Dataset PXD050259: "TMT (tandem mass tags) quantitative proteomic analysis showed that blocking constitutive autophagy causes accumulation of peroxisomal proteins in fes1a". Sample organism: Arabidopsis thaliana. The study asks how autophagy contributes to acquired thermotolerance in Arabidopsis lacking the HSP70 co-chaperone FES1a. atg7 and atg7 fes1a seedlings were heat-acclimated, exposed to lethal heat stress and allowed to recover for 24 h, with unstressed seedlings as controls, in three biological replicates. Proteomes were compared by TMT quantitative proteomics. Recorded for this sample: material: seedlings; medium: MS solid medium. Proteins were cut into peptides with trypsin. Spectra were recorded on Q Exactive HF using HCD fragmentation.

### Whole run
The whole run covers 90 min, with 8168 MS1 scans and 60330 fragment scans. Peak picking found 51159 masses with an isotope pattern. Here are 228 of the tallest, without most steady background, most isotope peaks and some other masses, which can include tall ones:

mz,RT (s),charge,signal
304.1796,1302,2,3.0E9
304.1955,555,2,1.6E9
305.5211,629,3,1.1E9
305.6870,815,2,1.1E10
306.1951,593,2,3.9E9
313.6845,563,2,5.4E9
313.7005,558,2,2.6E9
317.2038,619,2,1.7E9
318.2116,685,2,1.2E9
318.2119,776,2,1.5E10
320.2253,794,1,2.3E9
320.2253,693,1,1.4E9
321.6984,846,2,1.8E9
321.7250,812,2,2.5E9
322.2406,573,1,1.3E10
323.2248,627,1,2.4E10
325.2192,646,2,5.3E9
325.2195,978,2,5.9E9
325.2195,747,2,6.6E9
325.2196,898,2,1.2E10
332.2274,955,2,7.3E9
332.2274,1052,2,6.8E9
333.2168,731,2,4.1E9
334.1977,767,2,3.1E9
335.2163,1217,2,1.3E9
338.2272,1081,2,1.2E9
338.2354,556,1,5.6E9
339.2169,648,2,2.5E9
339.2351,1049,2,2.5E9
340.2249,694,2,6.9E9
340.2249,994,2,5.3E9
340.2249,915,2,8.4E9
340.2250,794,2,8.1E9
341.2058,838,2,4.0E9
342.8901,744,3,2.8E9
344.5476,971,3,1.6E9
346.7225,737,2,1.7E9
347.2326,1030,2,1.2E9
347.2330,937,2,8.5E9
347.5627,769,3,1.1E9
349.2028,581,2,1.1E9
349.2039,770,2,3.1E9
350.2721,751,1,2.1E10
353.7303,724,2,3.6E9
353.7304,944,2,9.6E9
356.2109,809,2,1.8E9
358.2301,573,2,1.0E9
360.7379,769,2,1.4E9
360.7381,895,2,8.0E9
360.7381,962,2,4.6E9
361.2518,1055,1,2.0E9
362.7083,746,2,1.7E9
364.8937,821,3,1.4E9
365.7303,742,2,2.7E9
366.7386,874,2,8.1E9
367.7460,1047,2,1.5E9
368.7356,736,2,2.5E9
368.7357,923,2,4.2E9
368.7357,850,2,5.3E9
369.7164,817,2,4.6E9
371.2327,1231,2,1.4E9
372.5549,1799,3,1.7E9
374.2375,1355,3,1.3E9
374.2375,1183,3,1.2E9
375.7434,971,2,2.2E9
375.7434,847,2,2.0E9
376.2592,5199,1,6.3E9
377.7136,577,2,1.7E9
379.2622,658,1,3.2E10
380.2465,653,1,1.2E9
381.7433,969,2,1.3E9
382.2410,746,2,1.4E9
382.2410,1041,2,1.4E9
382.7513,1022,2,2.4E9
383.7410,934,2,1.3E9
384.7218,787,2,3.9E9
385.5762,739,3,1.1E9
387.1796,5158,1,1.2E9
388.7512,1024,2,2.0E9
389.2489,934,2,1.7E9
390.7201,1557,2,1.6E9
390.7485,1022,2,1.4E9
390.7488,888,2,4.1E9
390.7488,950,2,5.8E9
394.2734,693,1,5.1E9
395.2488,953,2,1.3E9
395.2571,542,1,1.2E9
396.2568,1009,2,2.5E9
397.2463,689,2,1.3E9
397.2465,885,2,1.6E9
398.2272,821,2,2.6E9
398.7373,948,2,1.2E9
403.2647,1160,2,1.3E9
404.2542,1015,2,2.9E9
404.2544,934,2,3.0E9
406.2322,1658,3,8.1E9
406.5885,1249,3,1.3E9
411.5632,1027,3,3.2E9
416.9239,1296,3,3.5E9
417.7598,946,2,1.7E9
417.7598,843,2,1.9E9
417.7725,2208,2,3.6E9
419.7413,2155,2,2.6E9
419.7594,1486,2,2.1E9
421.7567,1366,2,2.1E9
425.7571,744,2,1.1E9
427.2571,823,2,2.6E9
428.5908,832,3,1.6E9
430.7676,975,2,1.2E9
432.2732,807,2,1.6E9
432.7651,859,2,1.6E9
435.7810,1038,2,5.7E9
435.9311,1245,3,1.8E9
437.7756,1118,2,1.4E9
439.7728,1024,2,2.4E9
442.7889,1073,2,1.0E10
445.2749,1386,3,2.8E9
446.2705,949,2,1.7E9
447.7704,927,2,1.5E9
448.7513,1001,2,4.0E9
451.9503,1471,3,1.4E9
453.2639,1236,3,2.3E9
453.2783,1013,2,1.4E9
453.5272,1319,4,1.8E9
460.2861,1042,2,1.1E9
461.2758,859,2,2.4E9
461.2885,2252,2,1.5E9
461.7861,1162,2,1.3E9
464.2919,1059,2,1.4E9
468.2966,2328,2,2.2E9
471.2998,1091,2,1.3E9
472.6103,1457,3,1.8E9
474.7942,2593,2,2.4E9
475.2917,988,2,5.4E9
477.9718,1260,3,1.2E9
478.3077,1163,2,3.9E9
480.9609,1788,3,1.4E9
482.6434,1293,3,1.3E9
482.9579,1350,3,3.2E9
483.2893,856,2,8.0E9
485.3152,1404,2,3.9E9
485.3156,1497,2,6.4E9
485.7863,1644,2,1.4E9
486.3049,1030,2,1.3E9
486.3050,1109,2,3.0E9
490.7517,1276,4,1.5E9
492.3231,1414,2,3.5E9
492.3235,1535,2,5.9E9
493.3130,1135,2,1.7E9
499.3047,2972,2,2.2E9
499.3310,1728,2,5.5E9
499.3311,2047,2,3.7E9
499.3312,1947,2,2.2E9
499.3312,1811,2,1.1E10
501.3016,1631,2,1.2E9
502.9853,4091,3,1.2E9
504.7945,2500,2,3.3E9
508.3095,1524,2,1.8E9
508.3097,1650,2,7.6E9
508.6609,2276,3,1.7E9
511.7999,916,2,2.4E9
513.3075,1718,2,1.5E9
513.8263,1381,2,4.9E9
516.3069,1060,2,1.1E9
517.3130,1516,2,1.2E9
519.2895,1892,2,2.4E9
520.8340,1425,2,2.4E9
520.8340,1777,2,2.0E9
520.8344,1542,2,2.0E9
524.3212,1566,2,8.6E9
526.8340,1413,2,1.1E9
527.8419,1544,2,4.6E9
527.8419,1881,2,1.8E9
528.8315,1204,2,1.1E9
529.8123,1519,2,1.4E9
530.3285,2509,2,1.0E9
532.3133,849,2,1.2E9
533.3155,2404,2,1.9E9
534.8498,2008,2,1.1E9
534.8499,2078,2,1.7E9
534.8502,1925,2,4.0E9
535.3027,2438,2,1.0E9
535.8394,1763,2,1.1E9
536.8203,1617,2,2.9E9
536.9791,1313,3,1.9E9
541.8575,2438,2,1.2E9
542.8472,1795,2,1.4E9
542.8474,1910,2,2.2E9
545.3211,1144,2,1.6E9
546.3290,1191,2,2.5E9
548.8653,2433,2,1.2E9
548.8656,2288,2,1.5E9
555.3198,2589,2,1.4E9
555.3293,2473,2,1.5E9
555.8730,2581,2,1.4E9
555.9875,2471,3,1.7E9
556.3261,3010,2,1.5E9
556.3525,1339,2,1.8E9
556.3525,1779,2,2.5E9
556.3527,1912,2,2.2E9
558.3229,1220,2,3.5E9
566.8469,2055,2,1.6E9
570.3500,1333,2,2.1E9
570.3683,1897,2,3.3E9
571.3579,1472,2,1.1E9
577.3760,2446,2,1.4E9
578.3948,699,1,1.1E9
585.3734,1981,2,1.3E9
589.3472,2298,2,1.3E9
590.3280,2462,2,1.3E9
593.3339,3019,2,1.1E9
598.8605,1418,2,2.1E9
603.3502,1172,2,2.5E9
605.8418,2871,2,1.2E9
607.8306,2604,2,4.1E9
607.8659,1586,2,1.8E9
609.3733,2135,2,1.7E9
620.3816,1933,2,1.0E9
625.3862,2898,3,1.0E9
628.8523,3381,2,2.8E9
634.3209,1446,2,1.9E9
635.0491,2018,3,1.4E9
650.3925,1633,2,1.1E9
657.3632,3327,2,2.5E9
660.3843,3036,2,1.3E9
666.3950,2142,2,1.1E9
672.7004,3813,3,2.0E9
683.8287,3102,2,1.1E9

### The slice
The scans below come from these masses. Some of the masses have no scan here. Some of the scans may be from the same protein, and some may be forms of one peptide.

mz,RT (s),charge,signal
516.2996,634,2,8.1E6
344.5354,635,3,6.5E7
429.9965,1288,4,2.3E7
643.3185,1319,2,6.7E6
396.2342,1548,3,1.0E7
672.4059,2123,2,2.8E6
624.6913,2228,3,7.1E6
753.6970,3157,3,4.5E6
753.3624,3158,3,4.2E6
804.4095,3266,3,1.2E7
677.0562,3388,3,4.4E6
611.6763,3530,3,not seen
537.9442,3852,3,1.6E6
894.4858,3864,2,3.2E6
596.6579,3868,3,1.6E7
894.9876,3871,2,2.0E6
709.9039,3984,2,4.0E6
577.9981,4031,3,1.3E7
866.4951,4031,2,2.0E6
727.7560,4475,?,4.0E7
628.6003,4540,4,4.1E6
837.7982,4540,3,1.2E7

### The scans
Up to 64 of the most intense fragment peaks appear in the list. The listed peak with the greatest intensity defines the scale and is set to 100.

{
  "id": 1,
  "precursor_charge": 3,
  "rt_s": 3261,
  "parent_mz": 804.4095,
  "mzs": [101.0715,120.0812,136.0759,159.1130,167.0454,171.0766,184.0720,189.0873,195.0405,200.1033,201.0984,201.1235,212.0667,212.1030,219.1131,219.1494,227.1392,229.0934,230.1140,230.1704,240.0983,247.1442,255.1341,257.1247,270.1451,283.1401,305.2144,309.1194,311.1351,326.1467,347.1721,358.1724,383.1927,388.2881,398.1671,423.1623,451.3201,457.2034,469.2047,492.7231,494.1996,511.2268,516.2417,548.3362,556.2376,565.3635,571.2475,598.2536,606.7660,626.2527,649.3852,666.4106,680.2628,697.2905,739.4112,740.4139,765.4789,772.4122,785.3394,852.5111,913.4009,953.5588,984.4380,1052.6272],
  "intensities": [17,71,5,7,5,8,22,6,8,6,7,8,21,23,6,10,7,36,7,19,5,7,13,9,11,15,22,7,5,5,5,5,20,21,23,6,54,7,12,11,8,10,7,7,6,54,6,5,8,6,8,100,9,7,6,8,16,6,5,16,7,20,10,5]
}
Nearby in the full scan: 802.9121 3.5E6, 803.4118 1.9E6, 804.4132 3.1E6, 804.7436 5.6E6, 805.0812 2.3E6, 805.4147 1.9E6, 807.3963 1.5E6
Possible identities:
- NNPNADASTQQAFVTSVTNK[TMTpro], 0.99
Source protein: Inactive GDSL esterase/lipase-like protein 23 (GLL23, Q8W4H8)
Assignments: 451.3201 is y1; 565.3635 is y2; 666.4106 is y3; 765.4789 is y4; 852.5111 is y5; 953.5588 is y6; 1052.6272 is y7; 229.0934 is b2; 326.1467 is b3; 511.2268 is b5; 626.2527 is b6; 697.2905 is b7; 548.3362 is y2-NH3; 649.3852 is y3-NH3; 212.0667 is b2-NH3; 309.1194 is b3-NH3; 423.1623 is b4-NH3; 494.1996 is b5-NH3; 680.2628 is b7-NH3; 201.0984 is a2; 598.2536 is a6; 171.0766 is internal ST-H2O; 189.0873 is internal ST; 200.1033 is internal QA; 201.1235 is internal VT; 212.1030 is internal NP; 219.1131 is internal AF; 219.1494 is internal FV-CO; 230.1140 is internal TQ; 247.1442 is internal FV; 257.1247 is internal QQ; 283.1401 is internal PNA; 347.1721 is internal QAF; 358.1724 is internal TQQ; 398.1671 is internal PNAD; 469.2047 is internal PNADA; 556.2376 is internal PNADAS; 101.0715 is Q immonium; 120.0812 is F immonium; 305.2144 is whole tag

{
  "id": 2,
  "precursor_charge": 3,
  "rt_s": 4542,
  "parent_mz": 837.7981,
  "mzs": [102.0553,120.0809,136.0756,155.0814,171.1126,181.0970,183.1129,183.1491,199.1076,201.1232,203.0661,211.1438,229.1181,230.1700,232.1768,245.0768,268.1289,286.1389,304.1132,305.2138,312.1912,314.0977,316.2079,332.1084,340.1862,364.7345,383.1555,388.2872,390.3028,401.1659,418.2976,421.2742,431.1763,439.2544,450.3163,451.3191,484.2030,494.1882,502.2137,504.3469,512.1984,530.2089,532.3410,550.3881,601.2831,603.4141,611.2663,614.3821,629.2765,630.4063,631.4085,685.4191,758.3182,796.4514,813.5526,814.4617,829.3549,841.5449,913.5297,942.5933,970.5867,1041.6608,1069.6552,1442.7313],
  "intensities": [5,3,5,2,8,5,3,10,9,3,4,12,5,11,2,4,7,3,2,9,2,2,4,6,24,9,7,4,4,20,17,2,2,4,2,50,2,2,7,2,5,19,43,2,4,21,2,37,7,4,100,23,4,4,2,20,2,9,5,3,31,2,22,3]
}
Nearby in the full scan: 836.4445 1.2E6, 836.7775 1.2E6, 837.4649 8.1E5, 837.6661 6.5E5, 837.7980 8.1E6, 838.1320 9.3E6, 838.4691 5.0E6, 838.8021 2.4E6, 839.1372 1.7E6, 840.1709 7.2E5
Possible identities:
- [TMTpro]-LNVPLEVPTSDEVEAYK[TMTpro], 0.99
Source protein: AMP deaminase (AMPD, O80452)
Assignments: 451.3191 is y1; 614.3821 is y2; 685.4191 is y3; 814.4617 is y4; 913.5297 is y5; 1442.7313 is y10; 418.2976 is b1; 532.3410 is b2; 631.4085 is b3; 841.5449 is b5; 970.5867 is b6; 1069.6552 is b7; 796.4514 is y4-H2O; 390.3028 is a1; 504.3469 is a2; 603.4141 is a3; 813.5526 is a5; 942.5933 is a6; 1041.6608 is a7; 171.1126 is internal PT-CO; 181.0970 is internal PT-H2O; 183.1491 is internal PL-CO; 199.1076 is internal PT; 201.1232 is internal EV-CO; 203.0661 is internal SD; 211.1438 is internal PL; 229.1181 is internal EV; 245.0768 is internal DE; 268.1289 is internal PTS-H2O; 286.1389 is internal PTS; 304.1132 is internal TSD; 314.0977 is internal SDE-H2O; 332.1084 is internal SDE; 340.1862 is internal PLE; 401.1659 is internal PTSD; 431.1763 is internal SDEV; 439.2544 is internal VPLE; 530.2089 is internal PTSDE; 629.2765 is internal PTSDEV; 102.0553 is E immonium; 136.0756 is Y immonium; 305.2138 is whole tag

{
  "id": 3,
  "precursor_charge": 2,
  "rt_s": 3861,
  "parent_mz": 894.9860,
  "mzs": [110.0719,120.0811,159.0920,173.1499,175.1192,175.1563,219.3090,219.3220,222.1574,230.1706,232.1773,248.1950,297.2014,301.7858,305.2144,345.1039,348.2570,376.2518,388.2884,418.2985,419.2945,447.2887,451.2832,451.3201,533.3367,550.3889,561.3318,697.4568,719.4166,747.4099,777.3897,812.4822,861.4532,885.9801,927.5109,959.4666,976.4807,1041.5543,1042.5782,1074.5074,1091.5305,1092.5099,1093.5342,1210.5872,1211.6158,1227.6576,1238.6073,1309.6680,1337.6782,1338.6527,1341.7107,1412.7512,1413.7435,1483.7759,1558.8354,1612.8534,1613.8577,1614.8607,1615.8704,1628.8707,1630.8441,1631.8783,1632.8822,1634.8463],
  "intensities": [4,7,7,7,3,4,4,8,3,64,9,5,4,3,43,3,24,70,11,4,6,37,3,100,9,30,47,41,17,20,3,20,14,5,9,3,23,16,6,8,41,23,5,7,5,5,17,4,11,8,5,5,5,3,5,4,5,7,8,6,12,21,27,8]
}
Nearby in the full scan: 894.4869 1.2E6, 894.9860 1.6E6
Possible identities:
- [TMTpro]-AANWNDDFVK[TMTpro] at M+1, 0.99
Source protein: Inactive GDSL esterase/lipase-like protein 23 (GLL23, Q8W4H8)
Assignments: 451.3201 is y1; 550.3889 is y2; 697.4568 is y3; 812.4822 is y4; 927.5109 is y5; 1041.5543 is y6; 376.2518 is b1; 447.2887 is b2; 561.3318 is b3; 747.4099 is b4; 861.4532 is b5; 976.4807 is b6; 348.2570 is a1; 419.2945 is a2; 533.3367 is a3; 719.4166 is a4; 345.1039 is internal NDD; 120.0811 is F immonium; 159.0920 is W immonium; 305.2144 is whole tag

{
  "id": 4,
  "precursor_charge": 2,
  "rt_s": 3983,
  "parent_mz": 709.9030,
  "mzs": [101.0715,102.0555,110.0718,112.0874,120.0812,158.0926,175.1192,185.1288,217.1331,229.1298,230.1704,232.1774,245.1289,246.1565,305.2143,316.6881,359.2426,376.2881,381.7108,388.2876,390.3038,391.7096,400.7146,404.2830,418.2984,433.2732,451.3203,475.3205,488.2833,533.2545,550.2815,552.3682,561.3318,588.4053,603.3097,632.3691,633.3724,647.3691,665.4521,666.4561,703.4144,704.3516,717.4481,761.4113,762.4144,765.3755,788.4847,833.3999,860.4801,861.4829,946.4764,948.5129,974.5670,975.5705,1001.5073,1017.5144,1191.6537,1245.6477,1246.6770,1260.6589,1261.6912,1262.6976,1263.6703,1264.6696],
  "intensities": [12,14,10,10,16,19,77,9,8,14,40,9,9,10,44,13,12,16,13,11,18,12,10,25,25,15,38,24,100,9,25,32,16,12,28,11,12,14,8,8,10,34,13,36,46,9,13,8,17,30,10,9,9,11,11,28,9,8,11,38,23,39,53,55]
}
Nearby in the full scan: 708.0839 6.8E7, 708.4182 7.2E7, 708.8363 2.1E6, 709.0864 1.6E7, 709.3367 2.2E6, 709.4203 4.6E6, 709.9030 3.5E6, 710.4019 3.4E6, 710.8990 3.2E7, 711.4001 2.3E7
Possible identities:
- [TMTpro]-IGPMLN[Deamidated]ELAR, 0.99
Source protein: Inactive GDSL esterase/lipase-like protein 23 (GLL23, Q8W4H8)
Assignments: 175.1192 is y1; 246.1565 is y2; 359.2426 is y3; 488.2833 is y4; 603.3097 is y5; 1001.5073 is y9; 418.2984 is b1; 475.3205 is b2; 703.4144 is b4; 158.0926 is y1-NH3; 229.1298 is y2-NH3; 390.3038 is a1; 102.0555 is E immonium; 112.0874 is R-NH3 immonium; 305.2143 is whole tag

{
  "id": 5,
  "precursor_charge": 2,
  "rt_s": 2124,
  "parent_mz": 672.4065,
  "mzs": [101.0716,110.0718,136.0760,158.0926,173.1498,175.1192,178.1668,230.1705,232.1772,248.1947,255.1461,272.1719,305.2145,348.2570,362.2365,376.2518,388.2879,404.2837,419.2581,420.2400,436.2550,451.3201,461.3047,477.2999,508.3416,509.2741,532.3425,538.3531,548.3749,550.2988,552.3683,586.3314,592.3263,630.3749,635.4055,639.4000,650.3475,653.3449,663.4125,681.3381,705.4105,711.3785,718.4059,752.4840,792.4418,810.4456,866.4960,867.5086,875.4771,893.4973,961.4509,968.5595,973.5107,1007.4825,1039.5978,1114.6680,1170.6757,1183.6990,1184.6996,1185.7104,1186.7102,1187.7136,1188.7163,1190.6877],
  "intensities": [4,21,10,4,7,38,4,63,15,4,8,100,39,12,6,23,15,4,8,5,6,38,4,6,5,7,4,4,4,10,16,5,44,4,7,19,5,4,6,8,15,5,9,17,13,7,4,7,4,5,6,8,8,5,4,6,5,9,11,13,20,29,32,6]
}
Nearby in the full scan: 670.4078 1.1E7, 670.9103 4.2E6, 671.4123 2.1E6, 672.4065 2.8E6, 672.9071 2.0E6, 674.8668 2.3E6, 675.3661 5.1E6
Possible identities:
- [TMTpro]-ATDLSTK[TMTpro], 0.99
Source protein: AP-3 complex subunit delta (DELTA-ADR, Q9C744)
Assignments: 451.3201 is y1; 552.3683 is y2; 639.4000 is y3; 752.4840 is y4; 867.5086 is y5; 968.5595 is y6; 376.2518 is b1; 477.2999 is b2; 592.3263 is b3; 705.4105 is b4; 792.4418 is b5; 893.4973 is b6; 875.4771 is b6-H2O; 348.2570 is a1; 305.2145 is whole tag
Probably co-isolated: [TMTpro]-GVAADLSHC[Carbamidomethyl]NTPSQVR [z=3] - 175.1192 is y1; 461.3047 is b2; 532.3425 is b3; 586.3314 is y5; 718.4059 is b5; 961.4509 is y8

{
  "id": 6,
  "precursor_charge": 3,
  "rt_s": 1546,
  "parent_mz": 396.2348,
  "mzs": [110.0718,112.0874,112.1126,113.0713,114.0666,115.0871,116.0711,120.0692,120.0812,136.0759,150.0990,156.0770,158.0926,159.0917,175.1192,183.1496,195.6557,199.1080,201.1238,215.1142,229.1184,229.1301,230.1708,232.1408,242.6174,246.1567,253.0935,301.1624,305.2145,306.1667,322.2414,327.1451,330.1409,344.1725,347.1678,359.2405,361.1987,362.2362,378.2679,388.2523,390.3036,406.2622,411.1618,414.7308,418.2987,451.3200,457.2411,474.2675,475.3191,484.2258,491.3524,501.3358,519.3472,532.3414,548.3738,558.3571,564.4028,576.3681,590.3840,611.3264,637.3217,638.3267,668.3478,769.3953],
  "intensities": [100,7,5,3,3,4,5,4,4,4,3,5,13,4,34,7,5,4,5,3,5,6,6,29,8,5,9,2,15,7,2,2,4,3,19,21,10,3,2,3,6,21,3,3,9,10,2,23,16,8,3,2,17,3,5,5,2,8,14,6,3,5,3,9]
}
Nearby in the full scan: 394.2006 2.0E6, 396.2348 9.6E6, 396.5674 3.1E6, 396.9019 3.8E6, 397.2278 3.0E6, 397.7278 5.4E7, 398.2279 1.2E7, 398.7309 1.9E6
Possible identities:
- [TMTpro]-IGTHDLAR, 0.99
Source protein: AP-3 complex subunit delta (DELTA-ADR, Q9C744)
Assignments: 175.1192 is y1; 246.1567 is y2; 359.2405 is y3; 474.2675 is y4; 611.3264 is y5; 306.1667 is y5++; 769.3953 is y7; 418.2987 is b1; 475.3191 is b2; 576.3681 is b3; 414.7308 is b5++; 158.0926 is y1-NH3; 229.1301 is y2-NH3; 457.2411 is y4-NH3; 558.3571 is b3-H2O; 390.3036 is a1; 548.3738 is a3; 201.1238 is internal DL-CO; 229.1184 is internal DL; 253.0935 is internal HD; 411.1618 is internal GTHD; 110.0718 is H immonium; 112.0874 is R-NH3 immonium; 305.2145 is whole tag

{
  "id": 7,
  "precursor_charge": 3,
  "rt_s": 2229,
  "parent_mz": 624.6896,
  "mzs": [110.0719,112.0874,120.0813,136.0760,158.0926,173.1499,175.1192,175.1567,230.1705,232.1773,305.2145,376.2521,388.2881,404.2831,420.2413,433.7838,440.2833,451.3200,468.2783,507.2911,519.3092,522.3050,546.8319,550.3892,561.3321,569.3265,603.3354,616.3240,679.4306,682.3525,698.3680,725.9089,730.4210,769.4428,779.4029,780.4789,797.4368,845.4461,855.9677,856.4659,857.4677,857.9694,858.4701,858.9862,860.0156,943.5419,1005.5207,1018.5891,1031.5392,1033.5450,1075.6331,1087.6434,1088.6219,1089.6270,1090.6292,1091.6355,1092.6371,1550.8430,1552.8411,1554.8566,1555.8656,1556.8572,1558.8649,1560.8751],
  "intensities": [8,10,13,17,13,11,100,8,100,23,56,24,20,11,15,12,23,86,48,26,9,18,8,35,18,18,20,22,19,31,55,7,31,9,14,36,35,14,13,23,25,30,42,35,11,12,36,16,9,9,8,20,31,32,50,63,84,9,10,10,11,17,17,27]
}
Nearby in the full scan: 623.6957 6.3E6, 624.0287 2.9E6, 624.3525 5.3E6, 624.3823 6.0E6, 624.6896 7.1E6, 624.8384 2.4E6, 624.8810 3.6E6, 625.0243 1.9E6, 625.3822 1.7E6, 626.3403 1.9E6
Possible identities:
- [TMTpro]-K[TMTpro]EPEQETFVR at M+1, 0.70
Source protein: AMP deaminase (AMPD, O80452), if the peptide is right
Assignments: 175.1192 is y1; 522.3050 is y4; 779.4029 is y6; 433.7838 is b2++; 546.8319 is b4++; 725.9089 is b7++; 158.0926 is y1-NH3; 1075.6331 is b4-NH3; 112.0874 is R-NH3 immonium; 120.0813 is F immonium; 305.2145 is whole tag

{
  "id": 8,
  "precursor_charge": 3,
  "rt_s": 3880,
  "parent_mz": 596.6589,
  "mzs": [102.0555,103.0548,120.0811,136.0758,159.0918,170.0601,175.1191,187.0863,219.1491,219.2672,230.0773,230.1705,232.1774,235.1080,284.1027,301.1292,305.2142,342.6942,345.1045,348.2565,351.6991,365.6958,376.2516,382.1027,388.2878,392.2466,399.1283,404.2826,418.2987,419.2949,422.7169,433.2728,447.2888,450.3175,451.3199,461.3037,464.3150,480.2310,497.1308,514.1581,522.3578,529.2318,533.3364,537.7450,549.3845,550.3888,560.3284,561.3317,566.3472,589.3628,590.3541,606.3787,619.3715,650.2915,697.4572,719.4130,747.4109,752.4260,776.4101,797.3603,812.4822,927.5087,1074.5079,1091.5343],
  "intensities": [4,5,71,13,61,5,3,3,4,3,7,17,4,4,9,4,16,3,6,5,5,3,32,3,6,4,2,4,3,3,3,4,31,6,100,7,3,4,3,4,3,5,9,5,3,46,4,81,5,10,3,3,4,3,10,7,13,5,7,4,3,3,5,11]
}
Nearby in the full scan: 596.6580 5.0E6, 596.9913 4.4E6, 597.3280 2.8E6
Possible identities:
- [TMTpro]-AANWNDDFVK[TMTpro], 0.99
Source protein: Inactive GDSL esterase/lipase-like protein 23 (GLL23, Q8W4H8)
Assignments: 451.3199 is y1; 550.3888 is y2; 697.4572 is y3; 812.4822 is y4; 927.5087 is y5; 376.2516 is b1; 447.2888 is b2; 561.3317 is b3; 747.4109 is b4; 348.2565 is a1; 419.2949 is a2; 533.3364 is a3; 719.4130 is a4; 230.0773 is internal ND; 301.1292 is internal NW; 345.1045 is internal NDD; 120.0811 is F immonium; 159.0918 is W immonium; 305.2142 is whole tag

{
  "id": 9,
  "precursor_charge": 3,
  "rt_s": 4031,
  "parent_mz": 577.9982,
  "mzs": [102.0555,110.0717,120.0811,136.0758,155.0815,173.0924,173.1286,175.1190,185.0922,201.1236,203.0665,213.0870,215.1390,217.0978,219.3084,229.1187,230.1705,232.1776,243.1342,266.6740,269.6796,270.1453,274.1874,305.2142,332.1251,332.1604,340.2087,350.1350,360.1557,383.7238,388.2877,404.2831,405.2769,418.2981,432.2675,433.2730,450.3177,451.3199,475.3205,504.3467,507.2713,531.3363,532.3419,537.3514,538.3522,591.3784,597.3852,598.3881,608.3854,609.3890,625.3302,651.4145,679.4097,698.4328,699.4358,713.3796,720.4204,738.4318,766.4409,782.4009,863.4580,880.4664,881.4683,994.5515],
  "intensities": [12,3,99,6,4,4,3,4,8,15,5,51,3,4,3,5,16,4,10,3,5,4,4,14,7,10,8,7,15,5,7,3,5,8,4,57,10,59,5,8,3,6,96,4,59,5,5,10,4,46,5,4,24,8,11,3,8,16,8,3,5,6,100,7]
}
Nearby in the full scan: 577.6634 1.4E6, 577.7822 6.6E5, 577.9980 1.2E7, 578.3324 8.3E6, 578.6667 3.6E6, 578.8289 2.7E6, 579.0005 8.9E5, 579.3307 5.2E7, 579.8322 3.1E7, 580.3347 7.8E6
Possible identities:
- [TMTpro]-QVFSDLEASK[TMTpro], 0.99
Source protein: AMP deaminase (AMPD, O80452)
Assignments: 451.3199 is y1; 538.3522 is y2; 269.6796 is y2++; 609.3890 is y3; 738.4318 is y4; 433.2730 is b1; 532.3419 is b2; 679.4097 is b3; 766.4409 is b4; 881.4683 is b5; 994.5515 is b6; 591.3784 is y3-H2O; 720.4204 is y4-H2O; 863.4580 is b5-H2O; 405.2769 is a1; 504.3467 is a2; 651.4145 is a3; 201.1236 is internal DL-CO; 203.0665 is internal SD; 215.1390 is internal LE-CO; 229.1187 is internal DL; 243.1342 is internal LE; 332.1251 is internal FSD-H2O; 350.1350 is internal FSD; 102.0555 is E immonium; 120.0811 is F immonium; 305.2142 is whole tag

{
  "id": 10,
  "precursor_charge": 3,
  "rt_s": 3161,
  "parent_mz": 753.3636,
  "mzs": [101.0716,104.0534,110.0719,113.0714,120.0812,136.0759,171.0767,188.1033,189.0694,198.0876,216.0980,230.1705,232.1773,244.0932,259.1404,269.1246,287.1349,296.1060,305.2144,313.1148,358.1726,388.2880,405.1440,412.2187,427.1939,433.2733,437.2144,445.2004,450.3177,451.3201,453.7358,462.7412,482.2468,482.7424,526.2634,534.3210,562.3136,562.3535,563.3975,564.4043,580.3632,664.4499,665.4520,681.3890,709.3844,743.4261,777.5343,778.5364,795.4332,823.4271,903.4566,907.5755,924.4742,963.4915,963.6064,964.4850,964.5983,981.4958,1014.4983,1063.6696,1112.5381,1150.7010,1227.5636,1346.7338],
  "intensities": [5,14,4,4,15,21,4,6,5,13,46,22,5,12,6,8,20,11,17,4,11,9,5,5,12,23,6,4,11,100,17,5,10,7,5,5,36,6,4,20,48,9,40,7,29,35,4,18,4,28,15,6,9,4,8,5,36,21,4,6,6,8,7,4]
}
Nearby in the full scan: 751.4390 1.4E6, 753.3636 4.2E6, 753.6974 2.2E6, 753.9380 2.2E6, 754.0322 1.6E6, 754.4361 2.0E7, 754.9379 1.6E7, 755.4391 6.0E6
Possible identities:
- [TMTpro]-QEFNTGMDQC[Carbamidomethyl]YEK[TMTpro], 0.99
Source protein: Inactive GDSL esterase/lipase-like protein 23 (GLL23, Q8W4H8)
Assignments: 451.3201 is y1; 580.3632 is y2; 743.4261 is y3; 903.4566 is y4; 433.2733 is b1; 562.3136 is b2; 709.3844 is b3; 823.4271 is b4; 924.4742 is b5; 981.4958 is b6; 1112.5381 is b7; 1227.5636 is b8; 562.3535 is y2-H2O; 1014.4983 is y5-NH3; 963.4915 is b6-H2O; 534.3210 is a2; 681.3890 is a3; 795.4332 is a4; 188.1033 is internal NT-CO; 189.0694 is internal GM; 198.0876 is internal NT-H2O; 216.0980 is internal NT; 244.0932 is internal DQ; 405.1440 is internal TGMD; 101.0716 is Q immonium; 104.0534 is M immonium; 120.0812 is F immonium; 136.0759 is Y immonium; 305.2144 is whole tag

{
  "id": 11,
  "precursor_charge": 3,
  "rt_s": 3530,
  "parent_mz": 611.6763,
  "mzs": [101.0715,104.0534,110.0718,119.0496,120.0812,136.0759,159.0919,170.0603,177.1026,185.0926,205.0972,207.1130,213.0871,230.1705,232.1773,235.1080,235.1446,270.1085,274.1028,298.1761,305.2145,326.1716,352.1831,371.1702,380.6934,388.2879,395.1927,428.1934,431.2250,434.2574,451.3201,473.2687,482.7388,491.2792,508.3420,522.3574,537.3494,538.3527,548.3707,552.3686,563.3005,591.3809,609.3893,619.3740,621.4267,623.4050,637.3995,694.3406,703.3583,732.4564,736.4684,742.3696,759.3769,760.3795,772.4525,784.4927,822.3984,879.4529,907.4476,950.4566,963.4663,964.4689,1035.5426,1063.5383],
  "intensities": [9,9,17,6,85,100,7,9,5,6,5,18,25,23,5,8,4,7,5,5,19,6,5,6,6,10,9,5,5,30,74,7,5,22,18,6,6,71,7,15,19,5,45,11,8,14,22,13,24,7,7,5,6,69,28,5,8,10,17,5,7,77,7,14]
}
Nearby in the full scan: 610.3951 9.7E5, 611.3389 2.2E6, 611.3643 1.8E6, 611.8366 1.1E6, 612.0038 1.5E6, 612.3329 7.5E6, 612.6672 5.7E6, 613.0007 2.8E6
Possible identities:
- [TMTpro]-EEMQQVYLGK[TMTpro], 0.99
Source protein: AMP deaminase (AMPD, O80452)
Assignments: 451.3201 is y1; 508.3420 is y2; 621.4267 is y3; 784.4927 is y4; 434.2574 is b1; 563.3005 is b2; 694.3406 is b3; 822.3984 is b4; 950.4566 is b5; 101.0715 is Q immonium; 104.0534 is M immonium; 136.0759 is Y immonium; 305.2145 is whole tag

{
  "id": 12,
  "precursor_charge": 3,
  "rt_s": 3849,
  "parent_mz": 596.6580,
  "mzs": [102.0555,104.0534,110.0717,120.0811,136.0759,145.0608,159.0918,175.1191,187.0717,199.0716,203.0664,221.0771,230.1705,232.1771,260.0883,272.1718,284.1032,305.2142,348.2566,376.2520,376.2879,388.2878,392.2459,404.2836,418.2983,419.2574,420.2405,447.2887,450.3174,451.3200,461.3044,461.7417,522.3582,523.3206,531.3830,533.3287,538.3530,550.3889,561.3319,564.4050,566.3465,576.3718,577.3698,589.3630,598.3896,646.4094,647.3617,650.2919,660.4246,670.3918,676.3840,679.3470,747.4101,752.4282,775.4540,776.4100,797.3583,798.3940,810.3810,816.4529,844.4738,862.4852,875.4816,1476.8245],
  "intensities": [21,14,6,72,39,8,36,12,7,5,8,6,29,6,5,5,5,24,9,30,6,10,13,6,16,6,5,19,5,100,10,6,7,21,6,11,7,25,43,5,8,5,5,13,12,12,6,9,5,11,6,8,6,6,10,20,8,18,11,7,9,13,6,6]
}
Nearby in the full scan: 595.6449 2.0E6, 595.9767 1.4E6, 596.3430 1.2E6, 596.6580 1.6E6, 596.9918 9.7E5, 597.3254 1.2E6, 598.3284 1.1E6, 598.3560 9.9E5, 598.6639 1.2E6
The same precursor as scan 8. The peaks in common include scan 8's b1, b2, b3, b4, y1 and y2.
Possible identities:
- [TMTpro]-AANWNDDFVK[TMTpro], 0.98
Source protein: Inactive GDSL esterase/lipase-like protein 23 (GLL23, Q8W4H8)
Assignments: 451.3200 is y1; 550.3889 is y2; 376.2520 is b1; 447.2887 is b2; 561.3319 is b3; 747.4101 is b4; 348.2566 is a1; 120.0811 is F immonium; 159.0918 is W immonium; 305.2142 is whole tag
Probably co-isolated: [TMTpro]-SPTGEVIFGGETMR [z=3] - 175.1191 is y1; 650.2919 is y6; 776.4100 is b5; 797.3583 is y7; 875.4816 is b6

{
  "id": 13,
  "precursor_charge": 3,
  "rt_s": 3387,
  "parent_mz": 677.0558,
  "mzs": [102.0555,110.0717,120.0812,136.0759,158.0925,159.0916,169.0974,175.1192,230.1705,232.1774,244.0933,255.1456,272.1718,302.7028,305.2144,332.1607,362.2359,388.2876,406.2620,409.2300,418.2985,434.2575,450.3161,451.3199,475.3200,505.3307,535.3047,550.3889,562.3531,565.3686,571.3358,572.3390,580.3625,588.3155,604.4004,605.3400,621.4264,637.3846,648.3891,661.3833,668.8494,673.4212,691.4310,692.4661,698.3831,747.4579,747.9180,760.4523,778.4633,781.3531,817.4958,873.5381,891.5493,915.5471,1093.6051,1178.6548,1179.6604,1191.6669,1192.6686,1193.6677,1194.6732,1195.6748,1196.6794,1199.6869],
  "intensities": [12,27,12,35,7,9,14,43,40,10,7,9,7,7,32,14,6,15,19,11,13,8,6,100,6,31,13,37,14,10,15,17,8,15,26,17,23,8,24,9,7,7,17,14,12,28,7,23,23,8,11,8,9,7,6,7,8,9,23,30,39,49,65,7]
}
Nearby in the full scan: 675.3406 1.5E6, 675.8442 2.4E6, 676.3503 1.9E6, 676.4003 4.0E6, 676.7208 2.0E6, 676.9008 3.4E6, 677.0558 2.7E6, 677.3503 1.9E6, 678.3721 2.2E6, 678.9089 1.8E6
Possible identities:
- [TMTpro]-TVVSSLSDNEAAVK[TMTpro] at M+1, 0.99
Source protein: AP-3 complex subunit delta (DELTA-ADR, Q9C744)
Assignments: 451.3199 is y1; 550.3889 is y2; 621.4264 is y3; 692.4661 is y4; 406.2620 is b1; 505.3307 is b2; 604.4004 is b3; 691.4310 is b4; 778.4633 is b5; 891.5493 is b6; 1093.6051 is b8; 302.7028 is y3-NH3++; 673.4212 is b4-H2O; 760.4523 is b5-H2O; 873.5381 is b6-H2O; 102.0555 is E immonium; 305.2144 is whole tag

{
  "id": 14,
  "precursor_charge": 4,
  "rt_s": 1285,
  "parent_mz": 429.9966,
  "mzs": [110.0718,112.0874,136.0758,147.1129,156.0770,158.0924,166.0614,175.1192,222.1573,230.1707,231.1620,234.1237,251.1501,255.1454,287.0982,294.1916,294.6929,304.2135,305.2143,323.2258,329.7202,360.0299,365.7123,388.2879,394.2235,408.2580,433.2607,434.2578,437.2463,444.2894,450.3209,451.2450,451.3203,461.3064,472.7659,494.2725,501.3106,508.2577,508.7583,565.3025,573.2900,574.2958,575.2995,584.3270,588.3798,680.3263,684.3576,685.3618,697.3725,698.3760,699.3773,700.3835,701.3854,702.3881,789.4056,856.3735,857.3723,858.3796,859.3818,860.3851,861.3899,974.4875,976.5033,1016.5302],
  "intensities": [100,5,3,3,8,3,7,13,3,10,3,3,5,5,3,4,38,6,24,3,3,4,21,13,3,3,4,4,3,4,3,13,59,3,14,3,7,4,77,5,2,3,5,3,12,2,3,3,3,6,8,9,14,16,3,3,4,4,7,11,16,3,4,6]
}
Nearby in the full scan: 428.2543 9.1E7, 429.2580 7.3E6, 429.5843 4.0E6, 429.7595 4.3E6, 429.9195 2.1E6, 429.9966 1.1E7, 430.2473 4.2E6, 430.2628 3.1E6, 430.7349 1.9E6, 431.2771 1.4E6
Possible identities:
- [TMTpro]-RGPDGNDIHK[TMTpro], 0.99
Source protein: AMP deaminase (AMPD, O80452)
Assignments: 451.3203 is y1; 588.3798 is y2; 294.6929 is y2++; 231.1620 is b1++; 365.7123 is b4++; 394.2235 is b5++; 451.2450 is b6++; 508.7583 is b7++; 565.3025 is b8++; 501.3106 is b2-NH3; 251.1501 is internal IH; 287.0982 is internal DGN; 110.0718 is H immonium; 112.0874 is R-NH3 immonium; 305.2143 is whole tag

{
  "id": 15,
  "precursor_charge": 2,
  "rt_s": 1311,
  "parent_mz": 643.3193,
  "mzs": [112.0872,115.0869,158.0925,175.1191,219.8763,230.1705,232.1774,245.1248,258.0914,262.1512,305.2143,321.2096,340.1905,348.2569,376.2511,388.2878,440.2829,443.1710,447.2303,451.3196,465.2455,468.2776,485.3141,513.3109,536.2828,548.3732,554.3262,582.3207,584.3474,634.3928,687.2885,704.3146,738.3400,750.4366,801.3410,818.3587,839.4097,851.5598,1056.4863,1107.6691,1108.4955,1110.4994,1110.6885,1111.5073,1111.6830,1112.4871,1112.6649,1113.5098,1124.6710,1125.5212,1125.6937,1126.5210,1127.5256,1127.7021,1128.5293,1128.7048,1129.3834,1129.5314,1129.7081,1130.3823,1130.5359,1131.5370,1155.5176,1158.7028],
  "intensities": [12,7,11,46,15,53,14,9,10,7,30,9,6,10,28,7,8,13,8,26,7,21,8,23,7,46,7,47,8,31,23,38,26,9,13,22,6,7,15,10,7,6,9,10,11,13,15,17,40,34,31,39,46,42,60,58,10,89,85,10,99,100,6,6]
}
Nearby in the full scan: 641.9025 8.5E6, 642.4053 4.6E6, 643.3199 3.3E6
Possible identities:
- [TMTpro]-YNPC[Carbamidomethyl]GQSR, 0.99
Source protein: AMP deaminase (AMPD, O80452)
Assignments: 175.1191 is y1; 262.1512 is y2; 447.2303 is y4; 704.3146 is y6; 818.3587 is y7; 468.2776 is b1; 582.3207 is b2; 839.4097 is b4; 1111.5073 is b7; 158.0925 is y1-NH3; 245.1248 is y2-NH3; 687.2885 is y6-NH3; 440.2829 is a1; 554.3262 is a2; 112.0872 is R-NH3 immonium; 305.2143 is whole tag

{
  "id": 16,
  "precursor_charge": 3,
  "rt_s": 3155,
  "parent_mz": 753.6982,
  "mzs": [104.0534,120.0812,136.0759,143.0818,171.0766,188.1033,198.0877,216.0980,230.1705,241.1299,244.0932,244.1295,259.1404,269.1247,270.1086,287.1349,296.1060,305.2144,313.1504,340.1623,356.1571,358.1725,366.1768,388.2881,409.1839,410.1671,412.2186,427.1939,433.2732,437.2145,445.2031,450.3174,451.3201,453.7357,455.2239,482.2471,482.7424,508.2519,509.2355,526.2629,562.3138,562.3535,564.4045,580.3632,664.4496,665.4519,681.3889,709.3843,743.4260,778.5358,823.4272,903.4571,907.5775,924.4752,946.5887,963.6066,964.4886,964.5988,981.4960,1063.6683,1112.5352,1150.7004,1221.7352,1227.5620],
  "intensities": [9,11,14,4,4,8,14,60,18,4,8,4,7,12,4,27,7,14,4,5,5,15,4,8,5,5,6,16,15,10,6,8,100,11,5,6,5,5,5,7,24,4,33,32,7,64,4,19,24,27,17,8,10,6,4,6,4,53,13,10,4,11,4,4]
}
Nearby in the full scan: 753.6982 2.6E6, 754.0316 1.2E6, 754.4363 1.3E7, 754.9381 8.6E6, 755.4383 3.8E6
Possible identities:
- [TMTpro]-QEFNTGMDQC[Carbamidomethyl]YEK[TMTpro] at M+1, 0.99
Source protein: Inactive GDSL esterase/lipase-like protein 23 (GLL23, Q8W4H8)
Assignments: 451.3201 is y1; 580.3632 is y2; 743.4260 is y3; 903.4571 is y4; 433.2732 is b1; 562.3138 is b2; 709.3843 is b3; 823.4272 is b4; 924.4752 is b5; 981.4960 is b6; 1112.5352 is b7; 1227.5620 is b8; 562.3535 is y2-H2O; 681.3889 is a3; 104.0534 is M immonium; 120.0812 is F immonium; 136.0759 is Y immonium; 305.2144 is whole tag

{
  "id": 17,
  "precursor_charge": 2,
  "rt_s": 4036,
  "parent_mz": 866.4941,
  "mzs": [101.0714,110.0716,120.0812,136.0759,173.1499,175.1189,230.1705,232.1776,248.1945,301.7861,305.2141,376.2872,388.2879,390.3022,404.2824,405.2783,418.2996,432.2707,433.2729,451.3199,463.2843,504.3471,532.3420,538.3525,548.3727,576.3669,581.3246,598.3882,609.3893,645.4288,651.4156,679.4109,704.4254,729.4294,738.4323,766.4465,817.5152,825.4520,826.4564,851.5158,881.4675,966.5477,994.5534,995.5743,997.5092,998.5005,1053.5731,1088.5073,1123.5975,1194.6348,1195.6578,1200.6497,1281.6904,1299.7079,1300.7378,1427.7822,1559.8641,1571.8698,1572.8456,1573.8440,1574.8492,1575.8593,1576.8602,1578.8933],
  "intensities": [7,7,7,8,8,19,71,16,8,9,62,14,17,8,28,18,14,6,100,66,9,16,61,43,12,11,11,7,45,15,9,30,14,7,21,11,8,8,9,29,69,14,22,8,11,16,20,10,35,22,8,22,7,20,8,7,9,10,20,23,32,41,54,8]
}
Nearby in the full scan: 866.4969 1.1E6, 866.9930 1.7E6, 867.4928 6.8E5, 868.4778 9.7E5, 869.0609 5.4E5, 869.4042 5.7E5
Same neutral mass as scan 9, in a different charge state and at about the same time. Recurring here: scan 9's b3, b4, b5, b6, y1, y2, y3 and y4.
Possible identities:
- [TMTpro]-QVFSDLEASK[TMTpro], 0.99
Source protein: AMP deaminase (AMPD, O80452)
Assignments: 451.3199 is y1; 538.3525 is y2; 609.3893 is y3; 738.4323 is y4; 851.5158 is y5; 966.5477 is y6; 1053.5731 is y7; 1200.6497 is y8; 1299.7079 is y9; 433.2729 is b1; 532.3420 is b2; 679.4109 is b3; 766.4465 is b4; 881.4675 is b5; 994.5534 is b6; 1123.5975 is b7; 1194.6348 is b8; 1281.6904 is y9-H2O; 405.2783 is a1; 504.3471 is a2; 651.4156 is a3; 101.0714 is Q immonium; 120.0812 is F immonium; 305.2141 is whole tag

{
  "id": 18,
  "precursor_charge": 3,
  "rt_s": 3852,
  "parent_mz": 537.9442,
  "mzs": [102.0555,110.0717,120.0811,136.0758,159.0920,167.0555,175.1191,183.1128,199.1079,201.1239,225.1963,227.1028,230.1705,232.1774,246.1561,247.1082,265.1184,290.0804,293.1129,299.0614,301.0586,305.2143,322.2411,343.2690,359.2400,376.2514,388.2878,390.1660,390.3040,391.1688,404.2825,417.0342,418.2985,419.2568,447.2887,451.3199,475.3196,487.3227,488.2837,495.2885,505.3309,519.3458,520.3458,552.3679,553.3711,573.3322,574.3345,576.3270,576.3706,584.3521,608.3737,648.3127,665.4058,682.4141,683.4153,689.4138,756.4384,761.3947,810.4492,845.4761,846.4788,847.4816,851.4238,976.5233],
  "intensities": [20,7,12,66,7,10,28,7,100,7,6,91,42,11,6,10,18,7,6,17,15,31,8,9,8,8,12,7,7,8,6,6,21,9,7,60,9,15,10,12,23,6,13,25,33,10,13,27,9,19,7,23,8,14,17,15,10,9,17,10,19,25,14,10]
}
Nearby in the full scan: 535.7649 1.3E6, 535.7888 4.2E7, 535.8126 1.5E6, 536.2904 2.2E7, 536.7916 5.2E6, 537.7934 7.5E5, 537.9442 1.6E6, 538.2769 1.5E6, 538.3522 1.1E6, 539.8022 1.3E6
Possible identities:
- [TMTpro]-LSAC[Carbamidomethyl]DLC[Carbamidomethyl]EIAR, 0.99
Source protein: AMP deaminase (AMPD, O80452)
Assignments: 175.1191 is y1; 246.1561 is y2; 359.2400 is y3; 488.2837 is y4; 648.3127 is y5; 761.3947 is y6; 418.2985 is b1; 505.3309 is b2; 576.3706 is b3; 851.4238 is b5; 487.3227 is b2-H2O; 390.3040 is a1; 102.0555 is E immonium; 305.2143 is whole tag
Probably co-isolated: [TMTpro]-AAELLPEPALQR [z=3] - 447.2887 is b2; 576.3270 is b3; 584.3521 is y5; 689.4138 is b4; 810.4492 is y7

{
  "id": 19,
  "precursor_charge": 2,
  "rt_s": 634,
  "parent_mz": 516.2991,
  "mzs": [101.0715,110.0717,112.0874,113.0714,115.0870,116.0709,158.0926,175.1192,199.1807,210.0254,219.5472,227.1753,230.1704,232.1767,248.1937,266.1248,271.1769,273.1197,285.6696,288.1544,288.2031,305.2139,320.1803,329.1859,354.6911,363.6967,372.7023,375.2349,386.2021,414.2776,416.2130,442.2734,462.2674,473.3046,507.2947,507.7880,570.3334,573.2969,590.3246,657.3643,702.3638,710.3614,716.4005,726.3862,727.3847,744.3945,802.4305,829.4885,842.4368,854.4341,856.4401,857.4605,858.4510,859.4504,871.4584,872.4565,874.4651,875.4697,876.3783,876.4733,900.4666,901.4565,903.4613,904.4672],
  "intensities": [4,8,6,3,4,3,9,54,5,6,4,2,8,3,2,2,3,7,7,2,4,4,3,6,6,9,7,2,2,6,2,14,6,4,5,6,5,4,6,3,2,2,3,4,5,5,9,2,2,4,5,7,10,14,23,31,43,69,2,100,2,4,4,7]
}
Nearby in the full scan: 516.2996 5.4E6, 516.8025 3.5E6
Possible identities:
- [TMTpro]-HGASSIR, 0.95
Source protein: AMP deaminase (AMPD, O80452)
Assignments: 175.1192 is y1; 288.2031 is y2; 375.2349 is y3; 462.2674 is y4; 590.3246 is y6; 442.2734 is b1; 570.3334 is b3; 657.3643 is b4; 329.1859 is b4++; 744.3945 is b5; 372.7023 is b5++; 158.0926 is y1-NH3; 271.1769 is y2-NH3; 573.2969 is y6-NH3; 320.1803 is b4-H2O++; 726.3862 is b5-H2O; 363.6967 is b5-H2O++; 414.2776 is a1; 716.4005 is a5; 507.2947 is prec-H2O++; 507.7880 is prec-NH3++; 288.1544 is internal SSI; 110.0717 is H immonium; 112.0874 is R-NH3 immonium; 305.2139 is whole tag

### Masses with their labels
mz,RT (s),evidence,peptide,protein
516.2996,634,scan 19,[TMTpro]-HGASSIR,AMPD
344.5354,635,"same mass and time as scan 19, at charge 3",[TMTpro]-HGASSIR,AMPD
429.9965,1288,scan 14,[TMTpro]-RGPDGNDIHK[TMTpro],AMPD
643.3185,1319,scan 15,[TMTpro]-YNPC[Carbamidomethyl]GQSR,AMPD
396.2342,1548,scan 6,[TMTpro]-IGTHDLAR,DELTA-ADR
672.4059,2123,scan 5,[TMTpro]-ATDLSTK[TMTpro],DELTA-ADR
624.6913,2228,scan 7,[TMTpro]-K[TMTpro]EPEQETFVR at M+1 (uncertain),"AMPD, if the peptide is right"
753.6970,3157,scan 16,[TMTpro]-QEFNTGMDQC[Carbamidomethyl]YEK[TMTpro] at M+1,GLL23
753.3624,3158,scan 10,[TMTpro]-QEFNTGMDQC[Carbamidomethyl]YEK[TMTpro],GLL23
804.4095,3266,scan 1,NNPNADASTQQAFVTSVTNK[TMTpro],GLL23
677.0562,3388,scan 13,[TMTpro]-TVVSSLSDNEAAVK[TMTpro] at M+1,DELTA-ADR
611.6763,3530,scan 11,[TMTpro]-EEMQQVYLGK[TMTpro],AMPD
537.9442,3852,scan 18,[TMTpro]-LSAC[Carbamidomethyl]DLC[Carbamidomethyl]EIAR,AMPD
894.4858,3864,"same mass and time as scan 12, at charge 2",[TMTpro]-AANWNDDFVK[TMTpro],GLL23
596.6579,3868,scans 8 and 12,[TMTpro]-AANWNDDFVK[TMTpro],GLL23
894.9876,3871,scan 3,[TMTpro]-AANWNDDFVK[TMTpro] at M+1,GLL23
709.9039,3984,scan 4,[TMTpro]-IGPMLN[Deamidated]ELAR,GLL23
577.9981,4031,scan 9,[TMTpro]-QVFSDLEASK[TMTpro],AMPD
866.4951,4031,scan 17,[TMTpro]-QVFSDLEASK[TMTpro],AMPD
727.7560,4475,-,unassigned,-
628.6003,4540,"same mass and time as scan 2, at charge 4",[TMTpro]-LNVPLEVPTSDEVEAYK[TMTpro],AMPD
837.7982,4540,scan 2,[TMTpro]-LNVPLEVPTSDEVEAYK[TMTpro],AMPD

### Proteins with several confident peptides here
- Scans 1, 3, 4, 8, 10, 12 and 16: 4 peptides of Inactive GDSL esterase/lipase-like protein 23 (GLL23, Q8W4H8). These scans cover residues 141-150, 169-188, 220-232 and 244-253 of its 386 residues.
- Scans 2, 9, 11, 14, 15, 17, 18 and 19: 7 peptides of AMP deaminase (AMPD, O80452). These scans cover residues 124-130, 233-249, 467-474, 497-506, 761-771, 795-804 and 821-830 of its 839 residues. Scan 7 may belong here too.
- Scans 5, 6 and 13: 3 peptides of AP-3 complex subunit delta (DELTA-ADR, Q9C744). These scans cover residues 48-54, 138-145 and 282-295 of its 869 residues.